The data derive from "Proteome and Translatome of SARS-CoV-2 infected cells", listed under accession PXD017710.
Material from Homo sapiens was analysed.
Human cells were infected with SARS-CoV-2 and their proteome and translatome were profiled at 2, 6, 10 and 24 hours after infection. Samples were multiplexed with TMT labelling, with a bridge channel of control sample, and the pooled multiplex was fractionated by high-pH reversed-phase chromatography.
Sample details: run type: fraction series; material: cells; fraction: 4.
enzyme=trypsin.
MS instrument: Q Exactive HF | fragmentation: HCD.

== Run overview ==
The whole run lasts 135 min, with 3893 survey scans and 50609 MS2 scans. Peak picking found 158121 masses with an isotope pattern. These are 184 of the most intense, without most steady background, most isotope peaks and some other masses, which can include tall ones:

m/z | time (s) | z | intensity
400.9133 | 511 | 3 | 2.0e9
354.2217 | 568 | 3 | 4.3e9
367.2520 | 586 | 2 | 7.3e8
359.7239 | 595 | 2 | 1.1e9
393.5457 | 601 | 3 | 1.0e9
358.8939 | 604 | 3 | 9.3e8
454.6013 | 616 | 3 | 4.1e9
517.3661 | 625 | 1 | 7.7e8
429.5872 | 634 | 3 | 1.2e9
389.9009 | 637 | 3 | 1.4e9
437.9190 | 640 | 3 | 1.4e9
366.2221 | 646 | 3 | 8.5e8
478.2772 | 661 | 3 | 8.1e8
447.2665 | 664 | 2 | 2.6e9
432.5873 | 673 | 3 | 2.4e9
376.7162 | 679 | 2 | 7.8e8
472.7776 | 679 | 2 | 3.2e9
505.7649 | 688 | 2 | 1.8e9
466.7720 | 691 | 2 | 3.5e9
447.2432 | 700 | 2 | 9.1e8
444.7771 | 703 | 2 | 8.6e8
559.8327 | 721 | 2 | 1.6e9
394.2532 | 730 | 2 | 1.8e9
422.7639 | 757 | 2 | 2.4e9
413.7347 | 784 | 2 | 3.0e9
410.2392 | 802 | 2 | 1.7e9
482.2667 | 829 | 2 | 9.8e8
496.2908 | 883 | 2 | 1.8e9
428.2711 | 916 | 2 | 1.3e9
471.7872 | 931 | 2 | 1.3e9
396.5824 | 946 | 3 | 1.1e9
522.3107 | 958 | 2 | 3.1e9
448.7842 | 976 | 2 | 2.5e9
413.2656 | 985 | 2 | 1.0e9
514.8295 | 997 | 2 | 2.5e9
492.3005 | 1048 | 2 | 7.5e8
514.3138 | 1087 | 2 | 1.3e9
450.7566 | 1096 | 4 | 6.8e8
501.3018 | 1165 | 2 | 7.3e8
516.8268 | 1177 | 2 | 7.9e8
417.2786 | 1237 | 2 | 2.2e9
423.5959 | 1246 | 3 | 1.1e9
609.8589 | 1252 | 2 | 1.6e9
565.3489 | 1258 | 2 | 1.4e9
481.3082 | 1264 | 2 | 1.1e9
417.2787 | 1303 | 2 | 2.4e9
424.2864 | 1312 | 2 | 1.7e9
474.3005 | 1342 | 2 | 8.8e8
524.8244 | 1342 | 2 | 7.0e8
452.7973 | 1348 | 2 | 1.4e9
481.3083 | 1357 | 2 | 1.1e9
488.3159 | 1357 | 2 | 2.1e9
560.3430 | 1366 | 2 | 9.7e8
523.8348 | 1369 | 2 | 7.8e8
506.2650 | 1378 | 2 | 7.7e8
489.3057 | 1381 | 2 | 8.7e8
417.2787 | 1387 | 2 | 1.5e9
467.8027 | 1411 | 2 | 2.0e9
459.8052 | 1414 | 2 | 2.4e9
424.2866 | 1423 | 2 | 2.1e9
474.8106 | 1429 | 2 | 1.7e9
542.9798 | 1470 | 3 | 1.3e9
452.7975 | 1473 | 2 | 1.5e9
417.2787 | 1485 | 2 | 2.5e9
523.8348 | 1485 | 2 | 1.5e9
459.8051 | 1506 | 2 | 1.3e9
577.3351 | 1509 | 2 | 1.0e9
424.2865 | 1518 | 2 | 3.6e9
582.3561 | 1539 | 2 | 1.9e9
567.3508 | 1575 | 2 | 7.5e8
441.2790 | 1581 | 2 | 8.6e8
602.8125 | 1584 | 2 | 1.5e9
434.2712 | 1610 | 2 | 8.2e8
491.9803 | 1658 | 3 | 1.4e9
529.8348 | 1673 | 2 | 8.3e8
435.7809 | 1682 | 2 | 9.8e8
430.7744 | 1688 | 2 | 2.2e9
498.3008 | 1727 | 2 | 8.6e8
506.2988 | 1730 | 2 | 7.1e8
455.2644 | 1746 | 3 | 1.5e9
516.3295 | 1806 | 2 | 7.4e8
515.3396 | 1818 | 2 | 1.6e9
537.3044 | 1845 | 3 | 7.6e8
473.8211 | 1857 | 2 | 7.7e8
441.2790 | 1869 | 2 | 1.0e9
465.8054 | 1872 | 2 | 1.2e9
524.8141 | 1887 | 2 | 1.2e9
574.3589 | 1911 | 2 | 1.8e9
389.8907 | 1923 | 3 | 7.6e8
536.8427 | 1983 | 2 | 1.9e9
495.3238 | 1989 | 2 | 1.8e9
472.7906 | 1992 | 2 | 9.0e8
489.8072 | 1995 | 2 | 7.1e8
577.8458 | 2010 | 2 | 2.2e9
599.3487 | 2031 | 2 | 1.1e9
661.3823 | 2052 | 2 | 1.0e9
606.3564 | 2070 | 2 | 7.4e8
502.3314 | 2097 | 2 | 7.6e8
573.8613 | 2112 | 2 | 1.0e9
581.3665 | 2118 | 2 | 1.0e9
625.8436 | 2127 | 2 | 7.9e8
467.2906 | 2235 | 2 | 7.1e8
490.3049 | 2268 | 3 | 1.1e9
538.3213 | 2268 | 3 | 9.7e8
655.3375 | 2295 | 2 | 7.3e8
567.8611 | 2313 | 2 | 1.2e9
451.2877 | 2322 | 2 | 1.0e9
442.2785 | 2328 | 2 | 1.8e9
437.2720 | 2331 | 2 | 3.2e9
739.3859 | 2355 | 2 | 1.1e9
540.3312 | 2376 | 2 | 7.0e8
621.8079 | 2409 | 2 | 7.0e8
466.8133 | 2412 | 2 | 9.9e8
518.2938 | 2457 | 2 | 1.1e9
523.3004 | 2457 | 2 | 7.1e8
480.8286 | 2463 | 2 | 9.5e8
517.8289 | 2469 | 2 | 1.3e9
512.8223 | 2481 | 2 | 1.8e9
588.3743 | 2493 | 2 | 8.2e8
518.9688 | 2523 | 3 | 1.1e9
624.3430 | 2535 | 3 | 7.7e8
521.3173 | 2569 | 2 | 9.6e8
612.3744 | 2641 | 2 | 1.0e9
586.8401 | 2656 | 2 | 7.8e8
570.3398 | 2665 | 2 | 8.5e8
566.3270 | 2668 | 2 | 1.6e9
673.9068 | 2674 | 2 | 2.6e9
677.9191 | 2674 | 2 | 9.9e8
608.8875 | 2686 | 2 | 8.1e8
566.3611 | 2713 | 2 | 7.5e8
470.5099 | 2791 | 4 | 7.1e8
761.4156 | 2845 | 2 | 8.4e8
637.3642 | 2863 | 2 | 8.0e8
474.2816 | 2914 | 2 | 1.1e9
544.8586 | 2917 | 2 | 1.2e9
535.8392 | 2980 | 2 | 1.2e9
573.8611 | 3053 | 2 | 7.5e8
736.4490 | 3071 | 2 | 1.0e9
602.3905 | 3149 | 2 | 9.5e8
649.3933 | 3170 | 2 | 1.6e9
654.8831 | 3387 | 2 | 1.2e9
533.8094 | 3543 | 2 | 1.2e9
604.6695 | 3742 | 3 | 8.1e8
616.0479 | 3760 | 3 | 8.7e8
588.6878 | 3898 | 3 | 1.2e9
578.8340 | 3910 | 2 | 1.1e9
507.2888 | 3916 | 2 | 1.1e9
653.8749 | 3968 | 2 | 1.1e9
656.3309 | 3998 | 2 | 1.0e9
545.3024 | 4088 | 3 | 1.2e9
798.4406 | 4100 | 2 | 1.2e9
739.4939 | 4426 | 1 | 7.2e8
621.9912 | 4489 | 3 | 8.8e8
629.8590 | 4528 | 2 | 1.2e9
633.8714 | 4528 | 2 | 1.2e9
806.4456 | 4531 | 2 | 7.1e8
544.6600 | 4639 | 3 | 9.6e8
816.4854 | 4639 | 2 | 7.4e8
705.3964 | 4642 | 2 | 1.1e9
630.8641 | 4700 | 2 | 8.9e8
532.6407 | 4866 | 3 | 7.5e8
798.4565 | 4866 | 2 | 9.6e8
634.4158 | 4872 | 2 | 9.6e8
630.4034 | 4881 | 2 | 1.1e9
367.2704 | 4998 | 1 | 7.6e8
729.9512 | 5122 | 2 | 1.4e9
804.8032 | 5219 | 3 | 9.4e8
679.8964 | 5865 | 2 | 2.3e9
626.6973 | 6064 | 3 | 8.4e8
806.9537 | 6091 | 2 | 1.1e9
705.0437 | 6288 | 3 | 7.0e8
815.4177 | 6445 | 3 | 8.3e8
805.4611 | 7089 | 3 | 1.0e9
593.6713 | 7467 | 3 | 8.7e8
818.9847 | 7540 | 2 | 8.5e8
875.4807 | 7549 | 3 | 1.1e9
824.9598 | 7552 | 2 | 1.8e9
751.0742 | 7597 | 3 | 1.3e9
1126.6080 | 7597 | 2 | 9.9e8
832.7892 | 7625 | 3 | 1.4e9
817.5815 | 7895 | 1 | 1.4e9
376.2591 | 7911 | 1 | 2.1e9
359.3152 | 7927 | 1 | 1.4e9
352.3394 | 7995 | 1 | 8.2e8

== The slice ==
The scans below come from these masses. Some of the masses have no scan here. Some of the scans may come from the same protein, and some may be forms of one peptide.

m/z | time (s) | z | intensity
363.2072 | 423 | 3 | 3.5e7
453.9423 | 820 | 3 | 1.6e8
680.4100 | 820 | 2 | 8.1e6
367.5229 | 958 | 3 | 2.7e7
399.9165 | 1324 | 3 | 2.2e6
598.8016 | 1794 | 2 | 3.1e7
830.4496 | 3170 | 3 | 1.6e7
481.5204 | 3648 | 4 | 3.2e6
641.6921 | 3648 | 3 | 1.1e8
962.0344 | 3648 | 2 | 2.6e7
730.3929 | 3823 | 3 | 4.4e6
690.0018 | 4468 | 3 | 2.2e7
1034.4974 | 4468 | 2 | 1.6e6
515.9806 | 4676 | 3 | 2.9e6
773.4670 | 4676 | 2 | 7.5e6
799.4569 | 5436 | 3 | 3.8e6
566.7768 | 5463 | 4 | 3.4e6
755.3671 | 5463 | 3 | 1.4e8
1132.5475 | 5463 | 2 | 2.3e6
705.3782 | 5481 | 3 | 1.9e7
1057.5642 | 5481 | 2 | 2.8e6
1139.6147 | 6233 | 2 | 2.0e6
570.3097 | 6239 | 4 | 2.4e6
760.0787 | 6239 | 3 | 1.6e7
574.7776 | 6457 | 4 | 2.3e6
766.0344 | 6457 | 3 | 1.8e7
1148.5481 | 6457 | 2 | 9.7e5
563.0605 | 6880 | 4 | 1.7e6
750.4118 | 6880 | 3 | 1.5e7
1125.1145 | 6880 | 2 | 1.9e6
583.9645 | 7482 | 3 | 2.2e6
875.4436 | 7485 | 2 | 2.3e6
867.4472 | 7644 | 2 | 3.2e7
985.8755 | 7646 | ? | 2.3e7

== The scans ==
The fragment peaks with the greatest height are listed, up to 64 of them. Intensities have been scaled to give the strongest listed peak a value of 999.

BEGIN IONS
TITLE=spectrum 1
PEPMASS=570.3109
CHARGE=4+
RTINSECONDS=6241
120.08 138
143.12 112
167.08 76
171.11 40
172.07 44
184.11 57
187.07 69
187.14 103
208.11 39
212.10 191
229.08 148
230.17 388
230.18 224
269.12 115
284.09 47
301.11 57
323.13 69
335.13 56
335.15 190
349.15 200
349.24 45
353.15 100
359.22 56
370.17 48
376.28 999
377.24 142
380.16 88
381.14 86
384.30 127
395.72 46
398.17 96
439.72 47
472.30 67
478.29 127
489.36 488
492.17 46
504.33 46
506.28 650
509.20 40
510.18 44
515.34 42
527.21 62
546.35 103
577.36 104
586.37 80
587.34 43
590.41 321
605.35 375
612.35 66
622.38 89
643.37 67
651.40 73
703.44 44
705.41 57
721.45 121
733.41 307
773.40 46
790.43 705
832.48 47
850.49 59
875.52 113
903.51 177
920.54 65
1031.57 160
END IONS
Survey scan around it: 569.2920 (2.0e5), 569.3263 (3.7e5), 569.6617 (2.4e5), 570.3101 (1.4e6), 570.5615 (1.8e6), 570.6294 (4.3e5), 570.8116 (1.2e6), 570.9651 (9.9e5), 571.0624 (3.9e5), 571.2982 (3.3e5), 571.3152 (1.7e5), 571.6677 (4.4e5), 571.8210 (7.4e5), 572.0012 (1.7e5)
Best hit: (tmt)-FEVQGLQPNGEEMTLK(tmt)
Confidence: 0.99
Protein: Ubiquitin-like modifier-activating enzyme 1 (UBA1, P22314)
Ions assigned:
  120.08 Imm-F
  143.12 internal GL-CO
  171.11 internal GL
  172.07 internal NG
  184.11 internal PN-CO
  187.07 internal GE
  212.10 internal PN
  230.17 cleaved tag
  269.12 internal PNG
  301.11 internal NGE
  349.24 a1+
  376.28 y1+
  377.24 b1+
  398.17 internal PNGE
  478.29 a2+
  489.36 y2+
  506.28 b2+
  527.21 internal PNGEE
  577.36 a3+
  587.34 b3-H2O+
  590.41 y3+
  605.35 b3+
  703.44 y4-H2O+
  705.41 a4+
  721.45 y4+
  733.41 b4+
  773.40 y12++
  790.43 b5+
  832.48 y5-H2O+
  850.49 y5+
  875.52 a6+
  903.51 b6+
  1031.57 b7+

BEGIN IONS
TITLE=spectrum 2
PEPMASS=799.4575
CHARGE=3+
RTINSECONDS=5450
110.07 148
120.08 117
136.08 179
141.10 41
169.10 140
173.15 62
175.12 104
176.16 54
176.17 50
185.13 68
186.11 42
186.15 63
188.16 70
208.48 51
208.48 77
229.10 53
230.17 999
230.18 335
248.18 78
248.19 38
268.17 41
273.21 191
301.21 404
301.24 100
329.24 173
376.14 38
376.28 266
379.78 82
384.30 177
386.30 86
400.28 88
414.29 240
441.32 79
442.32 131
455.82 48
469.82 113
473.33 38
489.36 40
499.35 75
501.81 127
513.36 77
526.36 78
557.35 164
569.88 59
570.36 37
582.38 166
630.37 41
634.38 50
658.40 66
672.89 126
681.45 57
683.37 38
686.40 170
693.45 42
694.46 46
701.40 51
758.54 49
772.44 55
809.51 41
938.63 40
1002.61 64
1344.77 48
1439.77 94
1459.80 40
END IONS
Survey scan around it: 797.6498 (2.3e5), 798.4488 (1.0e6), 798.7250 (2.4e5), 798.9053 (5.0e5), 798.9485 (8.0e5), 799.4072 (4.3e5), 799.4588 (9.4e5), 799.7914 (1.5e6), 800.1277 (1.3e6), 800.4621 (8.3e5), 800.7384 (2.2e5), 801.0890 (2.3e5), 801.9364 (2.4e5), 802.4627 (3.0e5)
Best hit: (tmt)-ALPAVQQN(deam)NLDEDLIRK(tmt)
Confidence: 0.95
Protein: Ubiquitin-like modifier-activating enzyme 1 (UBA1, P22314)
Ions assigned:
  230.17 cleaved tag
  268.17 internal PAV
  273.21 a1+
  301.21 b1+
  376.28 y1+
  379.78 y4++
  386.30 a2+
  414.29 b2+
  501.81 y6++
  582.38 b4+
  672.89 y9++
  681.45 b5+
  758.54 y4+
  809.51 b6+
  1002.61 y6+
  1344.77 y9+
  1459.80 y10+

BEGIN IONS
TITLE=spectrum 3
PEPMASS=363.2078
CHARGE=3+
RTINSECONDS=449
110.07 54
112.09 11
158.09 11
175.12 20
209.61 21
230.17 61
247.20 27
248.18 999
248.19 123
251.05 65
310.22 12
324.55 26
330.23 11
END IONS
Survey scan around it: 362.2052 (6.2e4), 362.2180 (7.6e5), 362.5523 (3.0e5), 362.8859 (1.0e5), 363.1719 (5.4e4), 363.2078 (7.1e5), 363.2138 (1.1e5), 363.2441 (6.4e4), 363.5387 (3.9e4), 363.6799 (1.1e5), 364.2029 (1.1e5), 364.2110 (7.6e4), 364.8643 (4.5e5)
Best hit: no peptide assigned

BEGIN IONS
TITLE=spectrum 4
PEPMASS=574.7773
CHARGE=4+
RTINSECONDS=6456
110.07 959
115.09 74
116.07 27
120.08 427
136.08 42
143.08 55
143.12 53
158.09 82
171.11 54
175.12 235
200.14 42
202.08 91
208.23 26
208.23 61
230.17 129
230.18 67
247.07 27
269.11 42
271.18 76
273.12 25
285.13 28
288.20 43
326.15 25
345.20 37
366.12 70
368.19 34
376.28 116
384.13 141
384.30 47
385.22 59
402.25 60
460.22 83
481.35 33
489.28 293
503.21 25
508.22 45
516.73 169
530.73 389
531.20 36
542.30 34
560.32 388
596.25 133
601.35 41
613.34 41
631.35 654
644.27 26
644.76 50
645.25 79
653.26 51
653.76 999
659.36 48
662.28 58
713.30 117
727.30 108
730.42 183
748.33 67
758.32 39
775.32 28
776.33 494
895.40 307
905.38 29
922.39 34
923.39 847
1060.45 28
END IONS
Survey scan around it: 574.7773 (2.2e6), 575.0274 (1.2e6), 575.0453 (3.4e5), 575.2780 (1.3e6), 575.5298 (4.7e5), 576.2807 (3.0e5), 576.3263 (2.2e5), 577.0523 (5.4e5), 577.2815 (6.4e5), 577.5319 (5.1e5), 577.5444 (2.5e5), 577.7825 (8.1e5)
Best hit: (tmt)-DDDSNFHMDFIVAASNLR
Confidence: 0.99
Protein: Ubiquitin-like modifier-activating enzyme 1 (UBA1, P22314)
Ions assigned:
  110.07 Imm-H
  115.09 internal AA-CO
  120.08 Imm-F
  143.08 internal AA
  143.12 internal VA-CO
  158.09 y1-NH3+
  171.11 internal VA
  175.12 y1+
  202.08 internal SN
  230.17 cleaved tag
  247.07 internal MD
  269.11 internal HM
  271.18 y2-NH3+
  273.12 internal ASN
  285.13 internal FH
  288.20 y2+
  345.20 b1+
  384.13 internal HMD
  385.22 y3-NH3+
  402.25 y3+
  460.22 b2+
  489.28 y4+
  530.73 b7++
  531.20 internal FHMD
  542.30 y5-H2O+
  560.32 y5+
  596.25 b8++
  613.34 y6-H2O+
  631.35 y6+
  644.27 b4-H2O+
  644.76 b9-H2O++
  645.25 b9-NH3++
  653.76 b9++
  662.28 b4+
  727.30 b10++
  730.42 y7+
  748.33 a5+
  758.32 b5-H2O+
  775.32 b11-NH3++
  776.33 b5+
  895.40 b14-H2O++
  905.38 b6-H2O+
  923.39 b6+
  1060.45 b7+

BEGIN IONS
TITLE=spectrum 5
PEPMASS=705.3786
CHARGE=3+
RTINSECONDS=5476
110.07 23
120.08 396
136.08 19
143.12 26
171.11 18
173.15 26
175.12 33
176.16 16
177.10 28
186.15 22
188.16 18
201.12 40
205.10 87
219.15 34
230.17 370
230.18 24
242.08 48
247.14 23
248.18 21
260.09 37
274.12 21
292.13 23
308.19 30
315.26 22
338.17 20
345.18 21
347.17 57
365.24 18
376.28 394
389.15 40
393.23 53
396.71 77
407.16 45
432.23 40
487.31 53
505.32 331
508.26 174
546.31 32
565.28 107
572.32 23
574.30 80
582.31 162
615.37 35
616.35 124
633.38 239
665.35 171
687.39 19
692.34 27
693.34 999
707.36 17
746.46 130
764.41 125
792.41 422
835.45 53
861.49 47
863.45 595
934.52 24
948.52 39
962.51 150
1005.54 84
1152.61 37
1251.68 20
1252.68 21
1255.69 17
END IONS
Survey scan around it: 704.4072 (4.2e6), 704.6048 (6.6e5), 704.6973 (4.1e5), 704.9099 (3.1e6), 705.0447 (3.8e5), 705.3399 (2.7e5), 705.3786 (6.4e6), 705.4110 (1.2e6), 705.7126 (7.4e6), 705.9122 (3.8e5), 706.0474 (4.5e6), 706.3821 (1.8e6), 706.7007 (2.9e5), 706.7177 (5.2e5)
Best hit: (tmt)-YDGQVAVFGSDLQEK(tmt)
Confidence: 0.99
Protein: Ubiquitin-like modifier-activating enzyme 1 (UBA1, P22314)
Ions assigned:
  120.08 Imm-F
  136.08 Imm-Y
  143.12 internal VA-CO
  171.11 internal VA
  177.10 internal FG-CO
  205.10 internal FG
  219.15 internal VF-CO
  230.17 cleaved tag
  242.08 internal GSD-H2O
  247.14 internal VF
  260.09 internal GSD
  274.12 internal FGS-H2O
  292.13 internal FGS
  308.19 y3-H2O++
  365.24 a1+
  376.28 y1+
  393.23 b1+
  407.16 internal FGSD
  487.31 y2-H2O+
  505.32 y2+
  508.26 b2+
  565.28 b3+
  615.37 y3-H2O+
  616.35 y3-NH3+
  633.38 y3+
  665.35 a4+
  693.34 b4+
  746.46 y4+
  764.41 a5+
  792.41 b5+
  835.45 a6+
  861.49 y5+
  863.45 b6+
  934.52 a7+
  948.52 y6+
  962.51 b7+
  1005.54 y7+
  1152.61 y8+
  1251.68 y9+
  1252.68 y9+ isotope

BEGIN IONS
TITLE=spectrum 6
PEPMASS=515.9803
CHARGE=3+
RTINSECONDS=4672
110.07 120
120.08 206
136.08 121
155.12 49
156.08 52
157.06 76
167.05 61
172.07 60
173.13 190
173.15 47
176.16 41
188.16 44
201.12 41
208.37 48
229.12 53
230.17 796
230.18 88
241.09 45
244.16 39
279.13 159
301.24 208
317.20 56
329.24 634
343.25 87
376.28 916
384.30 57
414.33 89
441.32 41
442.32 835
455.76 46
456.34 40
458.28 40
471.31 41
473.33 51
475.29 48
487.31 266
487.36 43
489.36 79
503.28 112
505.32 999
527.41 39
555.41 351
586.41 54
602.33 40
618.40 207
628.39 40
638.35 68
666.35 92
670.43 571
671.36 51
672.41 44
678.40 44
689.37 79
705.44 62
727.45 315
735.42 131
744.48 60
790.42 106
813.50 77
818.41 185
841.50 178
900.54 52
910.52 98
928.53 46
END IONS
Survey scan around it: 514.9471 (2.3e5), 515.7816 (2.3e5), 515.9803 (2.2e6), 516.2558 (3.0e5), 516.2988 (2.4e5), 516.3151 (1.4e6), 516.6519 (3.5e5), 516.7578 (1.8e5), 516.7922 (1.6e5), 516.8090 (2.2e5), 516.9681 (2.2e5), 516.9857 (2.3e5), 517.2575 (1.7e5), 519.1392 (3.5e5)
Best hit: (tmt)-VILDGNSLEK(tmt)
Confidence: 0.99
Protein: Prostaglandin reductase 2 (PTGR2, Q8N8N7)
Ions assigned:
  172.07 internal GN
  173.13 internal SL-CO
  201.12 internal SL
  229.12 internal LD
  230.17 cleaved tag
  244.16 y2-H2O++
  301.24 a1+
  329.24 b1+
  376.28 y1+
  414.33 a2+
  442.32 b2+
  487.31 y2-H2O+
  505.32 y2+
  527.41 a3+
  555.41 b3+
  618.40 y3+
  670.43 b4+
  705.44 y4+
  727.45 b5+
  813.50 a6+
  841.50 b6+
  900.54 a7+
  910.52 b7-H2O+
  928.53 b7+

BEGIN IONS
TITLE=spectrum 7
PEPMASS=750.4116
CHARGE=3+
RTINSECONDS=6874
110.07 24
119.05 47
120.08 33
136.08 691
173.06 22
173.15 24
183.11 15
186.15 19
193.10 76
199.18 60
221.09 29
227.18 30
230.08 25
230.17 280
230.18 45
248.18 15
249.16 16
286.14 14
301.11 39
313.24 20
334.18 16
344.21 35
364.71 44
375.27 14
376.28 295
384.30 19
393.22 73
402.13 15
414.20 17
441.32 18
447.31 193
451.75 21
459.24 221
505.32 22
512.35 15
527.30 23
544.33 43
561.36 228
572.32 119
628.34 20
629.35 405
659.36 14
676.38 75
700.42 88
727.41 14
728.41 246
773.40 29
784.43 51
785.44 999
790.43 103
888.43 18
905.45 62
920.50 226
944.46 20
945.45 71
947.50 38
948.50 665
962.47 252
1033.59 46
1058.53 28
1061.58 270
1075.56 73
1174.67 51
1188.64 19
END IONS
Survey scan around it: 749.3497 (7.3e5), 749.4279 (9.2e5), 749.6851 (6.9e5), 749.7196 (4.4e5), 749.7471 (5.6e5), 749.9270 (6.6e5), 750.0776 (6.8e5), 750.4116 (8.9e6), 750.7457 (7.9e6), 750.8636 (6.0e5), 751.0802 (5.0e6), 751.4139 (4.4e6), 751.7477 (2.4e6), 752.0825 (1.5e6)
Best hit: (tmt)-NDLGVGYLLIGDNDNAK(tmt)
Confidence: 0.99
Protein: Aspartyl/asparaginyl beta-hydroxylase (ASPH, Q12797)
Ions assigned:
  136.08 Imm-Y
  173.06 internal GD
  193.10 internal GY-CO
  199.18 internal LL-CO
  221.09 internal GY
  227.18 internal LL
  230.08 internal DN
  230.17 cleaved tag
  286.14 internal DLG
  301.11 internal DNA
  334.18 internal GYL
  344.21 b1+
  376.28 y1+
  402.13 internal GDND
  447.31 y2+
  459.24 b2+
  544.33 a3+
  561.36 y3+
  572.32 b3+
  629.35 b4+
  659.36 y4-NH3+
  676.38 y4+
  700.42 a5+
  728.41 b5+
  773.40 y5-NH3+
  785.44 b6+
  790.43 y5+
  888.43 y6-NH3+
  905.45 y6+
  920.50 a7+
  944.46 y7-H2O+
  945.45 y7-NH3+
  948.50 b7+
  962.47 y7+
  1033.59 a8+
  1058.53 y8-NH3+
  1061.58 b8+
  1075.56 y8+
  1174.67 b9+
  1188.64 y9+

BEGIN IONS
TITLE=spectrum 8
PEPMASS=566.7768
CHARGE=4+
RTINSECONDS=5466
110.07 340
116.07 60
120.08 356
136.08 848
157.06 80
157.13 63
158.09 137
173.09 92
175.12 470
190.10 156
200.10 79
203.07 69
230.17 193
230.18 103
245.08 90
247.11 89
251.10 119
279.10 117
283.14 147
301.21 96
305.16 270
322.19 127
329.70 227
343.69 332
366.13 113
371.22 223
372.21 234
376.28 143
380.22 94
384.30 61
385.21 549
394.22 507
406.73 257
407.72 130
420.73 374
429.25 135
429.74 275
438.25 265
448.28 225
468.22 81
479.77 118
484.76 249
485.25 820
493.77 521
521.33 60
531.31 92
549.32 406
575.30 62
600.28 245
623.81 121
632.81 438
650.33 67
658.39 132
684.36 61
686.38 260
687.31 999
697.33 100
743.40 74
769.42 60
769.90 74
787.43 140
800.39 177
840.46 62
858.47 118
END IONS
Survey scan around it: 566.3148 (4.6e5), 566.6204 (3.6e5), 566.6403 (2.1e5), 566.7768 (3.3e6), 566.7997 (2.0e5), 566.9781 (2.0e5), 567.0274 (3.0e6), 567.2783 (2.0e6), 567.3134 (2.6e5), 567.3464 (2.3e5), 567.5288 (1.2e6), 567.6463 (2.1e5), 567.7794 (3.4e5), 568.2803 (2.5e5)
Best hit: (tmt)-AFTHTAQYDEAISDYFR
Confidence: 0.99
Protein: Bifunctional purine biosynthesis protein ATIC (ATIC, P31939)
Ions assigned:
  110.07 Imm-H
  120.08 Imm-F
  136.08 Imm-Y
  158.09 y1-NH3+
  173.09 internal TA
  175.12 y1+
  200.10 internal AQ
  203.07 internal SD
  230.17 cleaved tag
  245.08 internal DE
  251.10 internal YD-CO
  279.10 internal YD
  301.21 b1+
  305.16 y2-NH3+
  322.19 y2+
  343.69 b4++
  366.13 internal SDY
  385.21 b5-H2O++
  394.22 b5++
  420.73 b6-H2O++
  429.74 b6++
  448.28 b2+
  468.22 y3-NH3+
  484.76 b7-H2O++
  485.25 y3+
  493.77 b7++
  521.33 a3+
  531.31 b3-H2O+
  549.32 b3+
  575.30 b8++
  600.28 y4+
  623.81 b9-H2O++
  632.81 b9++
  658.39 a4+
  686.38 b4+
  687.31 y5+
  697.33 b10++
  769.42 b5-H2O+
  787.43 b5+
  800.39 y6+
  840.46 b6-H2O+
  858.47 b6+

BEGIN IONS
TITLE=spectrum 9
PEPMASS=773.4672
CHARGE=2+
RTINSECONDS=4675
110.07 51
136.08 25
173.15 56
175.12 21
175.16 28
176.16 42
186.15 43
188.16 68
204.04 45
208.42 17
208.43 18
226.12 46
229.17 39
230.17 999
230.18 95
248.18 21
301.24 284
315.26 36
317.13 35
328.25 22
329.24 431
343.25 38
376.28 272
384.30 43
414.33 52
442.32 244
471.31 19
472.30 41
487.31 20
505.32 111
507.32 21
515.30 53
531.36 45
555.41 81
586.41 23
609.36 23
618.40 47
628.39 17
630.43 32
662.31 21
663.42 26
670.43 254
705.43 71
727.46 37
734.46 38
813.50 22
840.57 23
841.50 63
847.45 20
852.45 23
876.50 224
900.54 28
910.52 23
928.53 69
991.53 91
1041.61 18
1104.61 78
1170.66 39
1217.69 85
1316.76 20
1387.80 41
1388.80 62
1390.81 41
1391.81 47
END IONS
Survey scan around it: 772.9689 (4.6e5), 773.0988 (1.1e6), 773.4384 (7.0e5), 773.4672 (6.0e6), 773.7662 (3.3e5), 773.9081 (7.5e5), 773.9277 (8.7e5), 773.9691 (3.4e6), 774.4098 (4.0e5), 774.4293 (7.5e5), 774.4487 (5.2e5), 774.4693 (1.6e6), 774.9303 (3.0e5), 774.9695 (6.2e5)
Same neutral mass as scan 6, in a different charge state and at about the same time. Recurring here: scan 6's b4+, b5+, b6+, b7+, y1+, y2+, y3+ and y4+.
Best hit: (tmt)-VILDGNSLEK(tmt)
Confidence: 0.99
Protein: Prostaglandin reductase 2 (PTGR2, Q8N8N7)
Ions assigned:
  230.17 cleaved tag
  301.24 a1+
  329.24 b1+
  376.28 y1+
  414.33 a2+
  442.32 b2+
  487.31 y2-H2O+
  505.32 y2+
  555.41 b3+
  618.40 y3+
  670.43 b4+
  705.43 y4+
  727.46 b5+
  813.50 a6+
  841.50 b6+
  876.50 y6+
  900.54 a7+
  910.52 b7-H2O+
  928.53 b7+
  991.53 y7+
  1041.61 b8+
  1104.61 y8+
  1170.66 b9+
  1217.69 y9+

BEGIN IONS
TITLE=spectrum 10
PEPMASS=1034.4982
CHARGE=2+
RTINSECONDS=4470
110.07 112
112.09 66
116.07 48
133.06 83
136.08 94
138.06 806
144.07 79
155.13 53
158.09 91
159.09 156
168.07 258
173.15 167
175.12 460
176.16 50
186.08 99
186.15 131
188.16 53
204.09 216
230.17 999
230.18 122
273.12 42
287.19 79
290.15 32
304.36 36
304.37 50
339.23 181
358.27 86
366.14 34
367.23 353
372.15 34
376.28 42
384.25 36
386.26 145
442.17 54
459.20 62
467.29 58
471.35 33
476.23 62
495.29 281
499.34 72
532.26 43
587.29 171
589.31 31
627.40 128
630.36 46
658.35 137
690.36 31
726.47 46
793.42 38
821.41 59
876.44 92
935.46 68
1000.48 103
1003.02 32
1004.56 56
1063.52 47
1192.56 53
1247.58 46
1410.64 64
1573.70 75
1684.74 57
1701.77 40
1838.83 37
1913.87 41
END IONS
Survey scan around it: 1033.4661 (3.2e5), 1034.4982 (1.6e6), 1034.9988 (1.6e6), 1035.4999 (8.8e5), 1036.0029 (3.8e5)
Best hit: (tmt)-HQYYNQEWTLWDR
Confidence: 0.99
Protein: Ubiquitin-like modifier-activating enzyme 1 (UBA1, P22314)
Ions assigned:
  110.07 Imm-H
  112.09 Imm-R-NH3
  136.08 Imm-Y
  158.09 y1-NH3+
  159.09 Imm-W
  175.12 y1+
  230.17 cleaved tag
  273.12 y2-NH3+
  290.15 y2+
  339.23 a1+
  367.23 b1+
  372.15 internal NQE
  459.20 y3-NH3+
  467.29 a2+
  476.23 y3+
  495.29 b2+
  532.26 b6++
  589.31 y4+
  630.36 a3+
  658.35 b3+
  690.36 y5+
  793.42 a4+
  821.41 b4+
  876.44 y6+
  935.46 b5+
  1063.52 b6+
  1192.56 b7+
  1247.58 y9+
  1410.64 y10+
  1573.70 y11+
  1684.74 y12-NH3+
  1701.77 y12+

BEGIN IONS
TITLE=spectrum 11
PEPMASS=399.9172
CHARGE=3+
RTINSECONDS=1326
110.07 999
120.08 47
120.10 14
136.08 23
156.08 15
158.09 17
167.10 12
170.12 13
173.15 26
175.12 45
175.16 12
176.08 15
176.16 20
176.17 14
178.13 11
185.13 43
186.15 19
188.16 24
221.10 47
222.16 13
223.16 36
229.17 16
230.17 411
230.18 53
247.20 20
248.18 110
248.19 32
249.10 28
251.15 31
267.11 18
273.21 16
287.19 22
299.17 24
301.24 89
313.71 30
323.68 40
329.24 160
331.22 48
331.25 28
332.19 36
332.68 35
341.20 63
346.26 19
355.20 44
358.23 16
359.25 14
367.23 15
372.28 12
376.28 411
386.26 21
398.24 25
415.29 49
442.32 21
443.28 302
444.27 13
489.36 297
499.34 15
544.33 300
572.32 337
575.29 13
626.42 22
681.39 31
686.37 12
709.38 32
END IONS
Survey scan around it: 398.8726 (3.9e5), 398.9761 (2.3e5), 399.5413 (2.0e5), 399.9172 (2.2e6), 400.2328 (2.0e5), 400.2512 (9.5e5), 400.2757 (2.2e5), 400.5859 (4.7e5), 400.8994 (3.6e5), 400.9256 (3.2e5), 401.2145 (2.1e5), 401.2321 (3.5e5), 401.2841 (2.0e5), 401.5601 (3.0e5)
Best hit: (tmt)-TPSGHIK(tmt)
Confidence: 0.65
Alternative assignments: other (0.35)
Protein: Transcription factor SOX-12 (SOX12, O15370) (or a close relative), if the peptide is right
Ions assigned:
  110.07 Imm-H
  223.16 internal HI-CO
  230.17 cleaved tag
  251.15 internal HI
  313.71 y3++
  355.20 b5++
  359.25 y1-NH3+
  376.28 y1+
  489.36 y2+
  544.33 a4+
  572.32 b4+
  626.42 y3+
  681.39 a5+
  709.38 b5+

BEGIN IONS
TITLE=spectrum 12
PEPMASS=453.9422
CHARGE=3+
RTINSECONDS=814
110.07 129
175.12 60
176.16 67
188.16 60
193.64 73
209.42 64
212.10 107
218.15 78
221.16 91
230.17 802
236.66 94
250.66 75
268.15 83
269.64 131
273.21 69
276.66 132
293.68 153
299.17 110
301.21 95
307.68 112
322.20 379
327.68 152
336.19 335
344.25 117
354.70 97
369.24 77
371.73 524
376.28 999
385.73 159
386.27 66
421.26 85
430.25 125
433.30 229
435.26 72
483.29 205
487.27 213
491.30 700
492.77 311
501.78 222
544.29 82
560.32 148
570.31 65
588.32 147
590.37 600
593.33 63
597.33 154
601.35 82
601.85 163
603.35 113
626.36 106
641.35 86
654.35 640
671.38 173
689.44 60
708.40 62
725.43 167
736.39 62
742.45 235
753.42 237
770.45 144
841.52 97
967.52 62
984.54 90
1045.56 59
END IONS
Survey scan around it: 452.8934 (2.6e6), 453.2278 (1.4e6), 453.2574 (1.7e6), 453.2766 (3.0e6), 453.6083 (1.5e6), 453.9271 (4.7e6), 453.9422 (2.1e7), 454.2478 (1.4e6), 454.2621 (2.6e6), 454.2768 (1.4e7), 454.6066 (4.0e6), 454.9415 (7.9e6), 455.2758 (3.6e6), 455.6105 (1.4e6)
Best hit: (tmt)-RNNGVVDK(tmt)
Confidence: 0.99
Protein: Bifunctional purine biosynthesis protein ATIC (ATIC, P31939)
Ions assigned:
  193.64 b1++
  230.17 cleaved tag
  250.66 b2++
  299.17 b3-NH3++
  307.68 b3++
  327.68 b4-NH3++
  336.19 b4++
  376.28 y1+
  385.73 b5++
  386.27 b1+
  435.26 b6++
  483.29 b2-NH3+
  491.30 y2+
  492.77 b7++
  590.37 y3+
  597.33 b3-NH3+
  654.35 b4-NH3+
  671.38 b4+
  689.44 y4+
  742.45 a5+
  753.42 b5-NH3+
  770.45 b5+
  967.52 b7-NH3+
  984.54 b7+

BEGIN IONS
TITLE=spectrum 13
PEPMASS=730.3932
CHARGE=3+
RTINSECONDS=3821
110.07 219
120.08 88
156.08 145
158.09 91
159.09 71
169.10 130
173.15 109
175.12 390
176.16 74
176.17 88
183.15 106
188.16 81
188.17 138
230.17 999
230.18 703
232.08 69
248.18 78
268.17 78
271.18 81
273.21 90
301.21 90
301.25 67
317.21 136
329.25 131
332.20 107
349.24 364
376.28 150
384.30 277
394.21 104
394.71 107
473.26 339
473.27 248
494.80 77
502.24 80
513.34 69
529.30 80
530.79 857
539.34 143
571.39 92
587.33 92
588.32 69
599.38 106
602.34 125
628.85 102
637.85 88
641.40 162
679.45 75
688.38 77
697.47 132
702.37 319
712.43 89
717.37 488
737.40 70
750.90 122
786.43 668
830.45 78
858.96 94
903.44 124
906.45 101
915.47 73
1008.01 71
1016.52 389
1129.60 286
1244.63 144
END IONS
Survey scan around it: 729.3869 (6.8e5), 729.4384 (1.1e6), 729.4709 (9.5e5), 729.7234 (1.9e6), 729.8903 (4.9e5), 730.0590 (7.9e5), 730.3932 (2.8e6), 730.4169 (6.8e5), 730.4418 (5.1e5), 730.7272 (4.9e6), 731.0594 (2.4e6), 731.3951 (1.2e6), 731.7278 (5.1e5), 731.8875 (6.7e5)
Best hit: (tmt)-AGDK(tmt)DDITEPAVC(cam)ALR
Confidence: 0.99
Protein: Junction plakoglobin (JUP, P14923)
Ions assigned:
  158.09 y1-NH3+
  169.10 internal PA
  175.12 y1+
  230.17 cleaved tag
  232.08 internal C(cam)A
  268.17 internal PAV
  271.18 y2-NH3+
  273.21 a1+
  301.21 b1+
  473.26 b3+
  473.27 b5++
  502.24 y4-NH3+
  530.79 b6++
  587.33 b7++
  588.32 internal DK(tmt)D
  628.85 b8-H2O++
  637.85 b8++
  702.37 b9++
  750.90 b10++
  786.43 y7+
  858.96 y13++
  915.47 y8+
  1016.52 y9+
  1129.60 y10+
  1244.63 y11+

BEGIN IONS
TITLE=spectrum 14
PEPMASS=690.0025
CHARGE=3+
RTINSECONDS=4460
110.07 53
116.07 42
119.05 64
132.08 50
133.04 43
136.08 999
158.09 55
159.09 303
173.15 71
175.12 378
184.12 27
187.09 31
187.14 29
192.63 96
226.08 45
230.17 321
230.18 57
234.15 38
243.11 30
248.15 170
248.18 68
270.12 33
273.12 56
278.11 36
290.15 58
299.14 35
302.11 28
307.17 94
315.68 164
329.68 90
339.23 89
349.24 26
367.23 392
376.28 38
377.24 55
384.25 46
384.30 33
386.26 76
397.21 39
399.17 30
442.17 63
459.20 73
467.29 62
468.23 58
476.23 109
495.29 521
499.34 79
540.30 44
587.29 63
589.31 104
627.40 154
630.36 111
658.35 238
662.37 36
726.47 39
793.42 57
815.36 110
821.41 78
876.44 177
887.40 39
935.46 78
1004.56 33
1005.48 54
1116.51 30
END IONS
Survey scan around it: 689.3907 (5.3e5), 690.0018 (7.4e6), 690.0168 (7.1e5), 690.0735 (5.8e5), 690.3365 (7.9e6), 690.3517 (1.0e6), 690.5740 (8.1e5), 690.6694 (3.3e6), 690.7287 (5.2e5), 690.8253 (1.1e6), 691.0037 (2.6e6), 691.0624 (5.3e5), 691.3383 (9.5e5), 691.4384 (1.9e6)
Same neutral mass as scan 10, at another charge and at about the same time. Shared peaks include that scan's b3+, b4+, b5+, y1+, y2+, y3+, y4+ and y6+.
Best hit: (tmt)-HQYYNQEWTLWDR
Confidence: 0.99
Protein: Ubiquitin-like modifier-activating enzyme 1 (UBA1, P22314)
Ions assigned:
  110.07 Imm-H
  136.08 Imm-Y
  158.09 y1-NH3+
  159.09 Imm-W
  175.12 y1+
  184.12 b1++
  230.17 cleaved tag
  243.11 internal NQ
  248.15 b2++
  273.12 y2-NH3+
  278.11 internal YN
  290.15 y2+
  302.11 internal WD
  329.68 b3++
  339.23 a1+
  367.23 b1+
  459.20 y3-NH3+
  467.29 a2+
  468.23 b5++
  476.23 y3+
  495.29 b2+
  589.31 y4+
  630.36 a3+
  658.35 b3+
  793.42 a4+
  821.41 b4+
  876.44 y6+
  935.46 b5+
  1005.48 y7+
  1116.51 y8-NH3+

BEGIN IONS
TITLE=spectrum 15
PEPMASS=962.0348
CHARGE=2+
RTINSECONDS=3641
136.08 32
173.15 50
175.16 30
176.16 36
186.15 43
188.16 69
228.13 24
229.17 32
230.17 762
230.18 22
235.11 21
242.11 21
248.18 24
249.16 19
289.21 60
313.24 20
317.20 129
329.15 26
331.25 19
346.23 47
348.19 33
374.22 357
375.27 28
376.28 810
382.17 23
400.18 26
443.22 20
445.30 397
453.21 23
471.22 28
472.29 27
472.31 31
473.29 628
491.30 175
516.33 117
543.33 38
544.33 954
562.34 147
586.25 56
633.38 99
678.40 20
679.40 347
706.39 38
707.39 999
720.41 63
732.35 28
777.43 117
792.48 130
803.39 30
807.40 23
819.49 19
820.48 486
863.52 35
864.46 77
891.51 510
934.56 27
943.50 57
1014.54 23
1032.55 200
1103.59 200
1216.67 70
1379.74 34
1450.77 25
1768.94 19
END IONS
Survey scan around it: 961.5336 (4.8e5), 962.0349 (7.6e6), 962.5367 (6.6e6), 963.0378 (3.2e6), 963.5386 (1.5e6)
Best hit: (tmt)-SGVAYIAAPSGSAADK(tmt)
Confidence: 0.99
Protein: Bifunctional purine biosynthesis protein ATIC (ATIC, P31939)
Ions assigned:
  136.08 Imm-Y
  228.13 internal GVA
  230.17 cleaved tag
  235.11 internal AY
  242.11 internal PSG
  289.21 a1+
  317.20 b1+
  329.15 internal PSGS
  346.23 a2+
  348.19 internal AYI
  374.22 b2+
  376.28 y1+
  400.18 internal PSGSA
  445.30 a3+
  471.22 internal PSGSAA
  473.29 b3+
  491.30 y2+
  516.33 a4+
  544.33 b4+
  562.34 y3+
  633.38 y4+
  679.40 a5+
  707.39 b5+
  720.41 y5+
  777.43 y6+
  792.48 a6+
  820.48 b6+
  863.52 a7+
  864.46 y7+
  891.51 b7+
  943.50 y8-H2O+
  1014.54 y9-H2O+
  1032.55 y9+
  1103.59 y10+
  1216.67 y11+
  1379.74 y12+
  1450.77 y13+

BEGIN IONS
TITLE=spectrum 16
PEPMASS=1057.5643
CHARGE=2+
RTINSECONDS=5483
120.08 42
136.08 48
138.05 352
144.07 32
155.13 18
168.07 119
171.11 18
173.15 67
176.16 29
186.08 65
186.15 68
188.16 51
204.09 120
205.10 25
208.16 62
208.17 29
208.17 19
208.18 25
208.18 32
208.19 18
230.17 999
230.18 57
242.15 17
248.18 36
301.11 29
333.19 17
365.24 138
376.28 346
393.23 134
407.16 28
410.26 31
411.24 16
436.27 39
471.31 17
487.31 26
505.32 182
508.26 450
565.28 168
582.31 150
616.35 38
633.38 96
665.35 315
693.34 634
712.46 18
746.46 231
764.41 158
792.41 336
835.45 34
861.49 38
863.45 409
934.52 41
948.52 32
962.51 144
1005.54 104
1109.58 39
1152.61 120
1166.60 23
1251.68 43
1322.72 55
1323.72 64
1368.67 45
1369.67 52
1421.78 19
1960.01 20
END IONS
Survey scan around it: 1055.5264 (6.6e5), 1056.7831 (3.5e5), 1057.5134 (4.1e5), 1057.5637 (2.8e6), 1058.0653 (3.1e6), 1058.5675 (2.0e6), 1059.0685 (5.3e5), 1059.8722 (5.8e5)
The same neutral mass as scan 5, at another charge and at about the same time. Shared peaks include that scan's y2+, y3+, y4+, y5+, y6+, y7+, y8+ and y9+.
Best hit: (tmt)-YDGQVAVFGSDLQEK(tmt)
Confidence: 0.99
Protein: Ubiquitin-like modifier-activating enzyme 1 (UBA1, P22314)
Ions assigned:
  120.08 Imm-F
  136.08 Imm-Y
  171.11 internal VA
  205.10 internal FG
  230.17 cleaved tag
  242.15 internal LQ
  301.11 internal DGQ
  365.24 a1+
  376.28 y1+
  393.23 b1+
  407.16 internal FGSD
  487.31 y2-H2O+
  505.32 y2+
  508.26 b2+
  565.28 b3+
  616.35 y3-NH3+
  633.38 y3+
  665.35 a4+
  693.34 b4+
  746.46 y4+
  764.41 a5+
  792.41 b5+
  835.45 a6+
  861.49 y5+
  863.45 b6+
  934.52 a7+
  948.52 y6+
  962.51 b7+
  1005.54 y7+
  1109.58 b8+
  1152.61 y8+
  1166.60 b9+
  1251.68 y9+
  1322.72 y10+
  1323.72 y10+ isotope
  1368.67 b11+
  1369.67 b11+ isotope
  1421.78 y11+

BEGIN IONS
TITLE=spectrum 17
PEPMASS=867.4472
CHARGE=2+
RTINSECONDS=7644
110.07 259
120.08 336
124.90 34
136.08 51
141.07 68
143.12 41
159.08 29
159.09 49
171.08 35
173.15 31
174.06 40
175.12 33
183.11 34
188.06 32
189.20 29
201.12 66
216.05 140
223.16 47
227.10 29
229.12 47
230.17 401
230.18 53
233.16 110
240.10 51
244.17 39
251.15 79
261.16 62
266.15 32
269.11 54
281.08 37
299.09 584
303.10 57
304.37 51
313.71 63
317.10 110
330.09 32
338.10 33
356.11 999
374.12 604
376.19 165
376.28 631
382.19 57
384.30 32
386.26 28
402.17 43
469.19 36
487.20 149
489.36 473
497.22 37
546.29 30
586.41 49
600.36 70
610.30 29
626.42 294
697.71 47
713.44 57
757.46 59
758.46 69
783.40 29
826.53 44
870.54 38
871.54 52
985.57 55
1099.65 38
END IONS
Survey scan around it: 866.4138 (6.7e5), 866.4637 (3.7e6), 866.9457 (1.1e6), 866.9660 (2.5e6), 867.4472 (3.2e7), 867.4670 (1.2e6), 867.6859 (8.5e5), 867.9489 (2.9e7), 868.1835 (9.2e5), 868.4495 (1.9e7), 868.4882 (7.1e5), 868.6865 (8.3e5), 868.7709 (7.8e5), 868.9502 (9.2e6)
Best hit: (ac)-MEVMNLMEQPIK(tmt)
Confidence: 0.95
Protein: Junction plakoglobin (JUP, P14923)
Ions assigned:
  174.06 b1+
  230.17 cleaved tag
  303.10 b2+
  376.28 y1+
  402.17 b3+
  489.36 y2+
  586.41 y3+

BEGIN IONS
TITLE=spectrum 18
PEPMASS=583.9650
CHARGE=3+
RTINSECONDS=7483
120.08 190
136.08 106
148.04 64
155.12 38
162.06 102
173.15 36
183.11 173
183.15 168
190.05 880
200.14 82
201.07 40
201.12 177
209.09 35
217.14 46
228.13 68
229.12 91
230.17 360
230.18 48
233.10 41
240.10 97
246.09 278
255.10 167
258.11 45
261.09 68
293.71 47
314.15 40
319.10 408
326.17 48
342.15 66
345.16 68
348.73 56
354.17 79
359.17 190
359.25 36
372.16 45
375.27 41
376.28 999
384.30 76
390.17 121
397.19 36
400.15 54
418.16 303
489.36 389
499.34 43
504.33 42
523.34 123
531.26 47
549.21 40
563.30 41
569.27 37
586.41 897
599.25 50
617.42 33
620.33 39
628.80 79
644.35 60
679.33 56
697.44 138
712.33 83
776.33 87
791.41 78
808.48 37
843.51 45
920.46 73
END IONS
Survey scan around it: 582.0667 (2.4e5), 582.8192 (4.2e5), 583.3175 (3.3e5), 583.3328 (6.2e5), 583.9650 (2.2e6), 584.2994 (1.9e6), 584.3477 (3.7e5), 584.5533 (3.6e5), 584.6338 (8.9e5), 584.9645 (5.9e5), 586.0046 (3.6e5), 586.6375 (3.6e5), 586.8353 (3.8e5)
Compared with scan 17, this peptide measures about 15.99 Da heavier. Shared peaks include scan 17's y1+, y2+ and y3+. Shifted by that mass: that scan's b1+ to 190.05, b2+ to 319.10, b3+ to 418.16.
Best hit: (ac)-M(ox)EVMNLMEQPIK(tmt)
Confidence: 0.99
Protein: Junction plakoglobin (JUP, P14923)
Ions assigned:
  162.06 a1+
  190.05 b1+
  200.14 internal NL-CO
  201.12 internal EV-CO
  228.13 internal NL
  229.12 internal EV
  230.17 cleaved tag
  233.10 internal ME-CO
  240.10 internal EQ-H2O
  246.09 internal MN
  255.10 b2-CH4SO+
  258.11 internal EQ
  261.09 internal ME
  293.71 y3++
  319.10 b2+
  345.16 internal VMN
  354.17 b3-CH4SO+
  359.17 internal MNL
  359.25 y1-NH3+
  376.28 y1+
  390.17 a3+
  400.15 b3-H2O+
  418.16 b3+
  489.36 y2+
  549.21 b4+
  586.41 y3+
  599.25 b5-CH4SO+
  697.44 y4-NH3+
  712.33 b6-CH4SO+
  776.33 b6+
  843.51 y5+

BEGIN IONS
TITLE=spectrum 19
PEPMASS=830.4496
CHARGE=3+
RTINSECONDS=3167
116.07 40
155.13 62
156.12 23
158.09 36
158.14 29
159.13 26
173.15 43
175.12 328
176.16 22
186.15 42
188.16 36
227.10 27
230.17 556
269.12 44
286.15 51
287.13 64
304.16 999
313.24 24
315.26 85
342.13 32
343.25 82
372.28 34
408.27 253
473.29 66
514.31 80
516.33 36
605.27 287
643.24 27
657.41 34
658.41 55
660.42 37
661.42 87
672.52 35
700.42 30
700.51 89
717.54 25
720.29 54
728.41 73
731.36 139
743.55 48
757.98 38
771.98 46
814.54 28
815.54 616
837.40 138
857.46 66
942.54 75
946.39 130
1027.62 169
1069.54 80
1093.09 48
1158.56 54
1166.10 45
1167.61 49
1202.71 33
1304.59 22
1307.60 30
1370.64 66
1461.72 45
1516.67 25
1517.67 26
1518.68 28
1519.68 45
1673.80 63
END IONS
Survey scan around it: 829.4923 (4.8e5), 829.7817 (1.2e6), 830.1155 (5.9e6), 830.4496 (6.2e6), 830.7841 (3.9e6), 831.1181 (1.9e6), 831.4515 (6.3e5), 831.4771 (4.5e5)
Best hit: no confident match

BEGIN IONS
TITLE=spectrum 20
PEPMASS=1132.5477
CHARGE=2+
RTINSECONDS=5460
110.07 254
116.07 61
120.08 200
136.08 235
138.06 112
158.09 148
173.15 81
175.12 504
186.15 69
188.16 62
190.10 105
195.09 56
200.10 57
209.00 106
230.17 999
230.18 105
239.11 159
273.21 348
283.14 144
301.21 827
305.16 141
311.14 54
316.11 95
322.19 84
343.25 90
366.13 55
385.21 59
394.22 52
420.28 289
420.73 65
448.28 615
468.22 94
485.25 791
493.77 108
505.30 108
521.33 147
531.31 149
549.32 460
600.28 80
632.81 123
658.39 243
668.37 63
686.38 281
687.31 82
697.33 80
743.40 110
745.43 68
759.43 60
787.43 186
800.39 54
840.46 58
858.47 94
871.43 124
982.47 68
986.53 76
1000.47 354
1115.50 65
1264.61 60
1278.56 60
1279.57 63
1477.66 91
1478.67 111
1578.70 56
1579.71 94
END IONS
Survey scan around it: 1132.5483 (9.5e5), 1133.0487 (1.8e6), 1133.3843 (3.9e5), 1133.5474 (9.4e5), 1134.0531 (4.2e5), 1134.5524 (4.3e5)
The same neutral mass as scan 8, in a different charge state and at about the same time. The peaks in common include scan 8's b9++, b10++, y1+, y2+, y3+, y4+, y5+ and y6+.
Best hit: (tmt)-AFTHTAQYDEAISDYFR
Confidence: 0.99
Protein: Bifunctional purine biosynthesis protein ATIC (ATIC, P31939)
Ions assigned:
  110.07 Imm-H
  120.08 Imm-F
  136.08 Imm-Y
  158.09 y1-NH3+
  175.12 y1+
  200.10 internal AQ
  230.17 cleaved tag
  239.11 internal TH
  273.21 a1+
  283.14 internal YF-CO
  301.21 b1+
  305.16 y2-NH3+
  311.14 internal YF
  316.11 internal DEA
  322.19 y2+
  366.13 internal SDY
  420.28 a2+
  448.28 b2+
  468.22 y3-NH3+
  485.25 y3+
  521.33 a3+
  531.31 b3-H2O+
  549.32 b3+
  600.28 y4+
  632.81 b9++
  658.39 a4+
  668.37 b4-H2O+
  686.38 b4+
  687.31 y5+
  697.33 b10++
  759.43 a5+
  787.43 b5+
  800.39 y6+
  840.46 b6-H2O+
  858.47 b6+
  871.43 y7+
  982.47 y8-H2O+
  986.53 b7+
  1000.47 y8+
  1115.50 y9+
  1264.61 b9+
  1278.56 y10+
  1279.57 y10+ isotope
  1477.66 y12+
  1478.67 y12+ isotope
  1578.70 y13+
  1579.71 y13+ isotope

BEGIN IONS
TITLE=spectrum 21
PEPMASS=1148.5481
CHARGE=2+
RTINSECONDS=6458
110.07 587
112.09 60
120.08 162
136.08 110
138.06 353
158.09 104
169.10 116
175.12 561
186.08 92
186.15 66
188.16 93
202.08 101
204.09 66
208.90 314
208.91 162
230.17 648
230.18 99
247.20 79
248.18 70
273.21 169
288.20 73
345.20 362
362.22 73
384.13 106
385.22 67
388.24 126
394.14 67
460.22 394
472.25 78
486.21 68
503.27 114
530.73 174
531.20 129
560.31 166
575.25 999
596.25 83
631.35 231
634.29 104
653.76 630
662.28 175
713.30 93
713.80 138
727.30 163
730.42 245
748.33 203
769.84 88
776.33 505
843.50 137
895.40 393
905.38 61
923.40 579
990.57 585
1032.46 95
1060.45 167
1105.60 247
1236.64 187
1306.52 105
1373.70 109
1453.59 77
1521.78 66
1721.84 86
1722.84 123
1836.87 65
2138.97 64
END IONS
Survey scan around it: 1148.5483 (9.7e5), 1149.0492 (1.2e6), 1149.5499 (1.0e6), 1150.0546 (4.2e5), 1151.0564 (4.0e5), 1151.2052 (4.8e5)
The same neutral mass as scan 4, at another charge and at about the same time. Shared peaks include that scan's b7+, b9++, b10++, y1+, y2+, y5+, y6+ and y7+.
Best hit: (tmt)-DDDSNFHMDFIVAASNLR
Confidence: 0.99
Protein: Ubiquitin-like modifier-activating enzyme 1 (UBA1, P22314)
Ions assigned:
  110.07 Imm-H
  112.09 Imm-R-NH3
  120.08 Imm-F
  158.09 y1-NH3+
  175.12 y1+
  202.08 internal SN
  230.17 cleaved tag
  288.20 y2+
  345.20 b1+
  384.13 internal HMD
  385.22 y3-NH3+
  394.14 internal MDF
  460.22 b2+
  472.25 y4-NH3+
  486.21 internal SNFH
  531.20 internal FHMD
  560.31 y5+
  575.25 b3+
  631.35 y6+
  634.29 a4+
  653.76 b9++
  662.28 b4+
  727.30 b10++
  730.42 y7+
  748.33 a5+
  776.33 b5+
  843.50 y8+
  895.40 b14-H2O++
  905.38 b6-H2O+
  923.40 b6+
  990.57 y9+
  1032.46 a7+
  1060.45 b7+
  1105.60 y10+
  1236.64 y11+
  1306.52 b9+
  1373.70 y12+
  1453.59 b10+
  1721.84 y15+
  1722.84 y15+ isotope
  1836.87 y16+

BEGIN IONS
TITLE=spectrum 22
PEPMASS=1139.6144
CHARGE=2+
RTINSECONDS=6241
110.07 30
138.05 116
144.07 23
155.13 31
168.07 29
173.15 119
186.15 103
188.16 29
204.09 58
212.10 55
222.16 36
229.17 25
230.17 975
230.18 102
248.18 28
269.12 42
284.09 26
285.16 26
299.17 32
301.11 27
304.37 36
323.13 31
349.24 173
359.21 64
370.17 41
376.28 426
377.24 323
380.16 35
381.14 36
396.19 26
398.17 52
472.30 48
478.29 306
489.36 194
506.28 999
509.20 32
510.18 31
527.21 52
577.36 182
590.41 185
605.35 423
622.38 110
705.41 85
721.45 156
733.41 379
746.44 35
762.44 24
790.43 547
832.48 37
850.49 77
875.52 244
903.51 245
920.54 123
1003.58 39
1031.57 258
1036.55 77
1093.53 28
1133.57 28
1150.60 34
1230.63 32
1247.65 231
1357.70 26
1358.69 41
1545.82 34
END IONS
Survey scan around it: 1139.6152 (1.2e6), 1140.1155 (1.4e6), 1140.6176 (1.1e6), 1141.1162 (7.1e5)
The same neutral mass as scan 1, at another charge and at about the same time. Shared peaks include that scan's b5+, b6+, b7+, y1+, y2+, y3+, y4+ and y5+.
Best hit: (tmt)-FEVQGLQPNGEEMTLK(tmt)
Confidence: 0.99
Protein: Ubiquitin-like modifier-activating enzyme 1 (UBA1, P22314)
Ions assigned:
  212.10 internal PN
  230.17 cleaved tag
  269.12 internal PNG
  285.16 internal VQG
  299.17 internal QGL
  301.11 internal NGE
  349.24 a1+
  376.28 y1+
  377.24 b1+
  398.17 internal PNGE
  478.29 a2+
  489.36 y2+
  506.28 b2+
  527.21 internal PNGEE
  577.36 a3+
  590.41 y3+
  605.35 b3+
  705.41 a4+
  721.45 y4+
  733.41 b4+
  762.44 a5+
  790.43 b5+
  832.48 y5-H2O+
  850.49 y5+
  875.52 a6+
  903.51 b6+
  1003.58 a7+
  1031.57 b7+
  1036.55 y7+
  1133.57 y8-NH3+
  1150.60 y8+
  1230.63 y9-NH3+
  1247.65 y9+
  1357.70 y10-H2O+
  1358.69 y10-NH3+
  1545.82 y12+

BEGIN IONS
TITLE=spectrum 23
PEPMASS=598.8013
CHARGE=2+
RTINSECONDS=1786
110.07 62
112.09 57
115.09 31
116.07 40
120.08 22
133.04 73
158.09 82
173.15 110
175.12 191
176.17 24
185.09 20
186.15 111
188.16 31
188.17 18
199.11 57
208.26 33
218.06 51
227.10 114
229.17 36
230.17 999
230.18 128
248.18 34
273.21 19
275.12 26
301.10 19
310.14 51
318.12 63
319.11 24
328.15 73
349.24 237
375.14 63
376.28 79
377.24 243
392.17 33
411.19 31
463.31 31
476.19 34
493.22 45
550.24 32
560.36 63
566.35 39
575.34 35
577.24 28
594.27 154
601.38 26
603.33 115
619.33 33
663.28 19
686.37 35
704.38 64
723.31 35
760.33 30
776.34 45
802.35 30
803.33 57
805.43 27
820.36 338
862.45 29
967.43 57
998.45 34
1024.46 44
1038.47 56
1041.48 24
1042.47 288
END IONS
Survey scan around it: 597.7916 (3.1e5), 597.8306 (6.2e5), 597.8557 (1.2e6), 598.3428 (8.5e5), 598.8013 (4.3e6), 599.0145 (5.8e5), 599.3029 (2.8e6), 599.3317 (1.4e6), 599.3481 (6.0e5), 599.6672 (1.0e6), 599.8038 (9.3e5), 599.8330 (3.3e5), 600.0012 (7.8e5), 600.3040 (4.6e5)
Best hit: (tmt)-FPETTGC(cam)R
Confidence: 0.99
Protein: Aspartyl/asparaginyl beta-hydroxylase (ASPH, Q12797)
Ions assigned:
  112.09 Imm-R-NH3
  120.08 Imm-F
  133.04 Imm-C(cam)
  158.09 y1-NH3+
  175.12 y1+
  230.17 cleaved tag
  301.10 internal TGC(cam)-H2O
  310.14 internal PET-H2O
  318.12 y2-NH3+
  319.11 internal TGC(cam)
  328.15 internal PET
  349.24 a1+
  375.14 y3-NH3+
  377.24 b1+
  392.17 y3+
  476.19 y4-NH3+
  493.22 y4+
  575.34 a3+
  577.24 y5-NH3+
  594.27 y5+
  603.33 b3+
  686.37 b4-H2O+
  704.38 b4+
  723.31 y6+
  802.35 y7-H2O+
  803.33 y7-NH3+
  805.43 b5+
  820.36 y7+
  862.45 b6+

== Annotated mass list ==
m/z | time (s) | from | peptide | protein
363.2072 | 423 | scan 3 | unassigned | -
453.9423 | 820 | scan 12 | (tmt)-RNNGVVDK(tmt) | ATIC
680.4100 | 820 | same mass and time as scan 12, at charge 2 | (tmt)-RNNGVVDK(tmt) | ATIC
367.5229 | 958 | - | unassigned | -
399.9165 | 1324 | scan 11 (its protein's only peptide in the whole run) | (tmt)-TPSGHIK(tmt) (uncertain) | SOX12 (or a close relative), if the peptide is right (rests on one peptide)
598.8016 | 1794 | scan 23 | (tmt)-FPETTGC(cam)R | ASPH
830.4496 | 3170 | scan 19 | unassigned | -
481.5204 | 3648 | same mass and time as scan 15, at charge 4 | (tmt)-SGVAYIAAPSGSAADK(tmt) | ATIC
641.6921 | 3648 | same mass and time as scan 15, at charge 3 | (tmt)-SGVAYIAAPSGSAADK(tmt) | ATIC
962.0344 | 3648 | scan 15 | (tmt)-SGVAYIAAPSGSAADK(tmt) | ATIC
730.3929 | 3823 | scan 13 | (tmt)-AGDK(tmt)DDITEPAVC(cam)ALR | JUP
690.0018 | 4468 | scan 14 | (tmt)-HQYYNQEWTLWDR | UBA1
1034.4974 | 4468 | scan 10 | (tmt)-HQYYNQEWTLWDR | UBA1
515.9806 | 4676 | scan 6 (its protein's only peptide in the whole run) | (tmt)-VILDGNSLEK(tmt) | PTGR2 (rests on one peptide)
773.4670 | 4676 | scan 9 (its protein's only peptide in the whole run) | (tmt)-VILDGNSLEK(tmt) | PTGR2 (rests on one peptide)
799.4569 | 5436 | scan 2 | (tmt)-ALPAVQQN(deam)NLDEDLIRK(tmt) | UBA1
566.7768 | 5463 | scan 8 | (tmt)-AFTHTAQYDEAISDYFR | ATIC
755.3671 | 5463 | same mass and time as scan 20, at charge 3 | (tmt)-AFTHTAQYDEAISDYFR | ATIC
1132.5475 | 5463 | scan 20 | (tmt)-AFTHTAQYDEAISDYFR | ATIC
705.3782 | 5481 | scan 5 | (tmt)-YDGQVAVFGSDLQEK(tmt) | UBA1
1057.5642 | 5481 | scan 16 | (tmt)-YDGQVAVFGSDLQEK(tmt) | UBA1
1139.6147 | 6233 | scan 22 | (tmt)-FEVQGLQPNGEEMTLK(tmt) | UBA1
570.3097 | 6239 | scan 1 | (tmt)-FEVQGLQPNGEEMTLK(tmt) | UBA1
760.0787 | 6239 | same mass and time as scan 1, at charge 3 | (tmt)-FEVQGLQPNGEEMTLK(tmt) | UBA1
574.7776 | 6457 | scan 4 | (tmt)-DDDSNFHMDFIVAASNLR | UBA1
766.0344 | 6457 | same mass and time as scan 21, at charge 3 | (tmt)-DDDSNFHMDFIVAASNLR | UBA1
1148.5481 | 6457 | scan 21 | (tmt)-DDDSNFHMDFIVAASNLR | UBA1
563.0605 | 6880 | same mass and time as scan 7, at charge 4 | (tmt)-NDLGVGYLLIGDNDNAK(tmt) | ASPH
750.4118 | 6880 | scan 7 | (tmt)-NDLGVGYLLIGDNDNAK(tmt) | ASPH
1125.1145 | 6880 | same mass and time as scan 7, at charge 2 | (tmt)-NDLGVGYLLIGDNDNAK(tmt) | ASPH
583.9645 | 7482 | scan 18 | (ac)-M(ox)EVMNLMEQPIK(tmt) | JUP
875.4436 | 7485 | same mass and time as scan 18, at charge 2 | (ac)-M(ox)EVMNLMEQPIK(tmt) | JUP
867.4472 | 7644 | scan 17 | (ac)-MEVMNLMEQPIK(tmt) | JUP
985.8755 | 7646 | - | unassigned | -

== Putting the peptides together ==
- Scans 1, 2, 4, 5, 10, 14, 16, 21 and 22: 5 peptides of Ubiquitin-like modifier-activating enzyme 1 (UBA1, P22314). These scans cover residues 369-385, 451-465, 852-869 and 945-973 of its 1058 residues.
- Scans 7 and 23: 2 peptides of Aspartyl/asparaginyl beta-hydroxylase (ASPH, Q12797). These scans cover residues 458-474 and 654-661 of its 758 residues.
- Scans 8, 12, 15 and 20: 3 peptides of Bifunctional purine biosynthesis protein ATIC (ATIC, P31939). These scans cover residues 178-194, 390-397 and 554-569 of its 592 residues.
- Scans 13, 17 and 18: 2 peptides of Junction plakoglobin (JUP, P14923). These scans cover residues 1-12 and 445-460 of its 745 residues.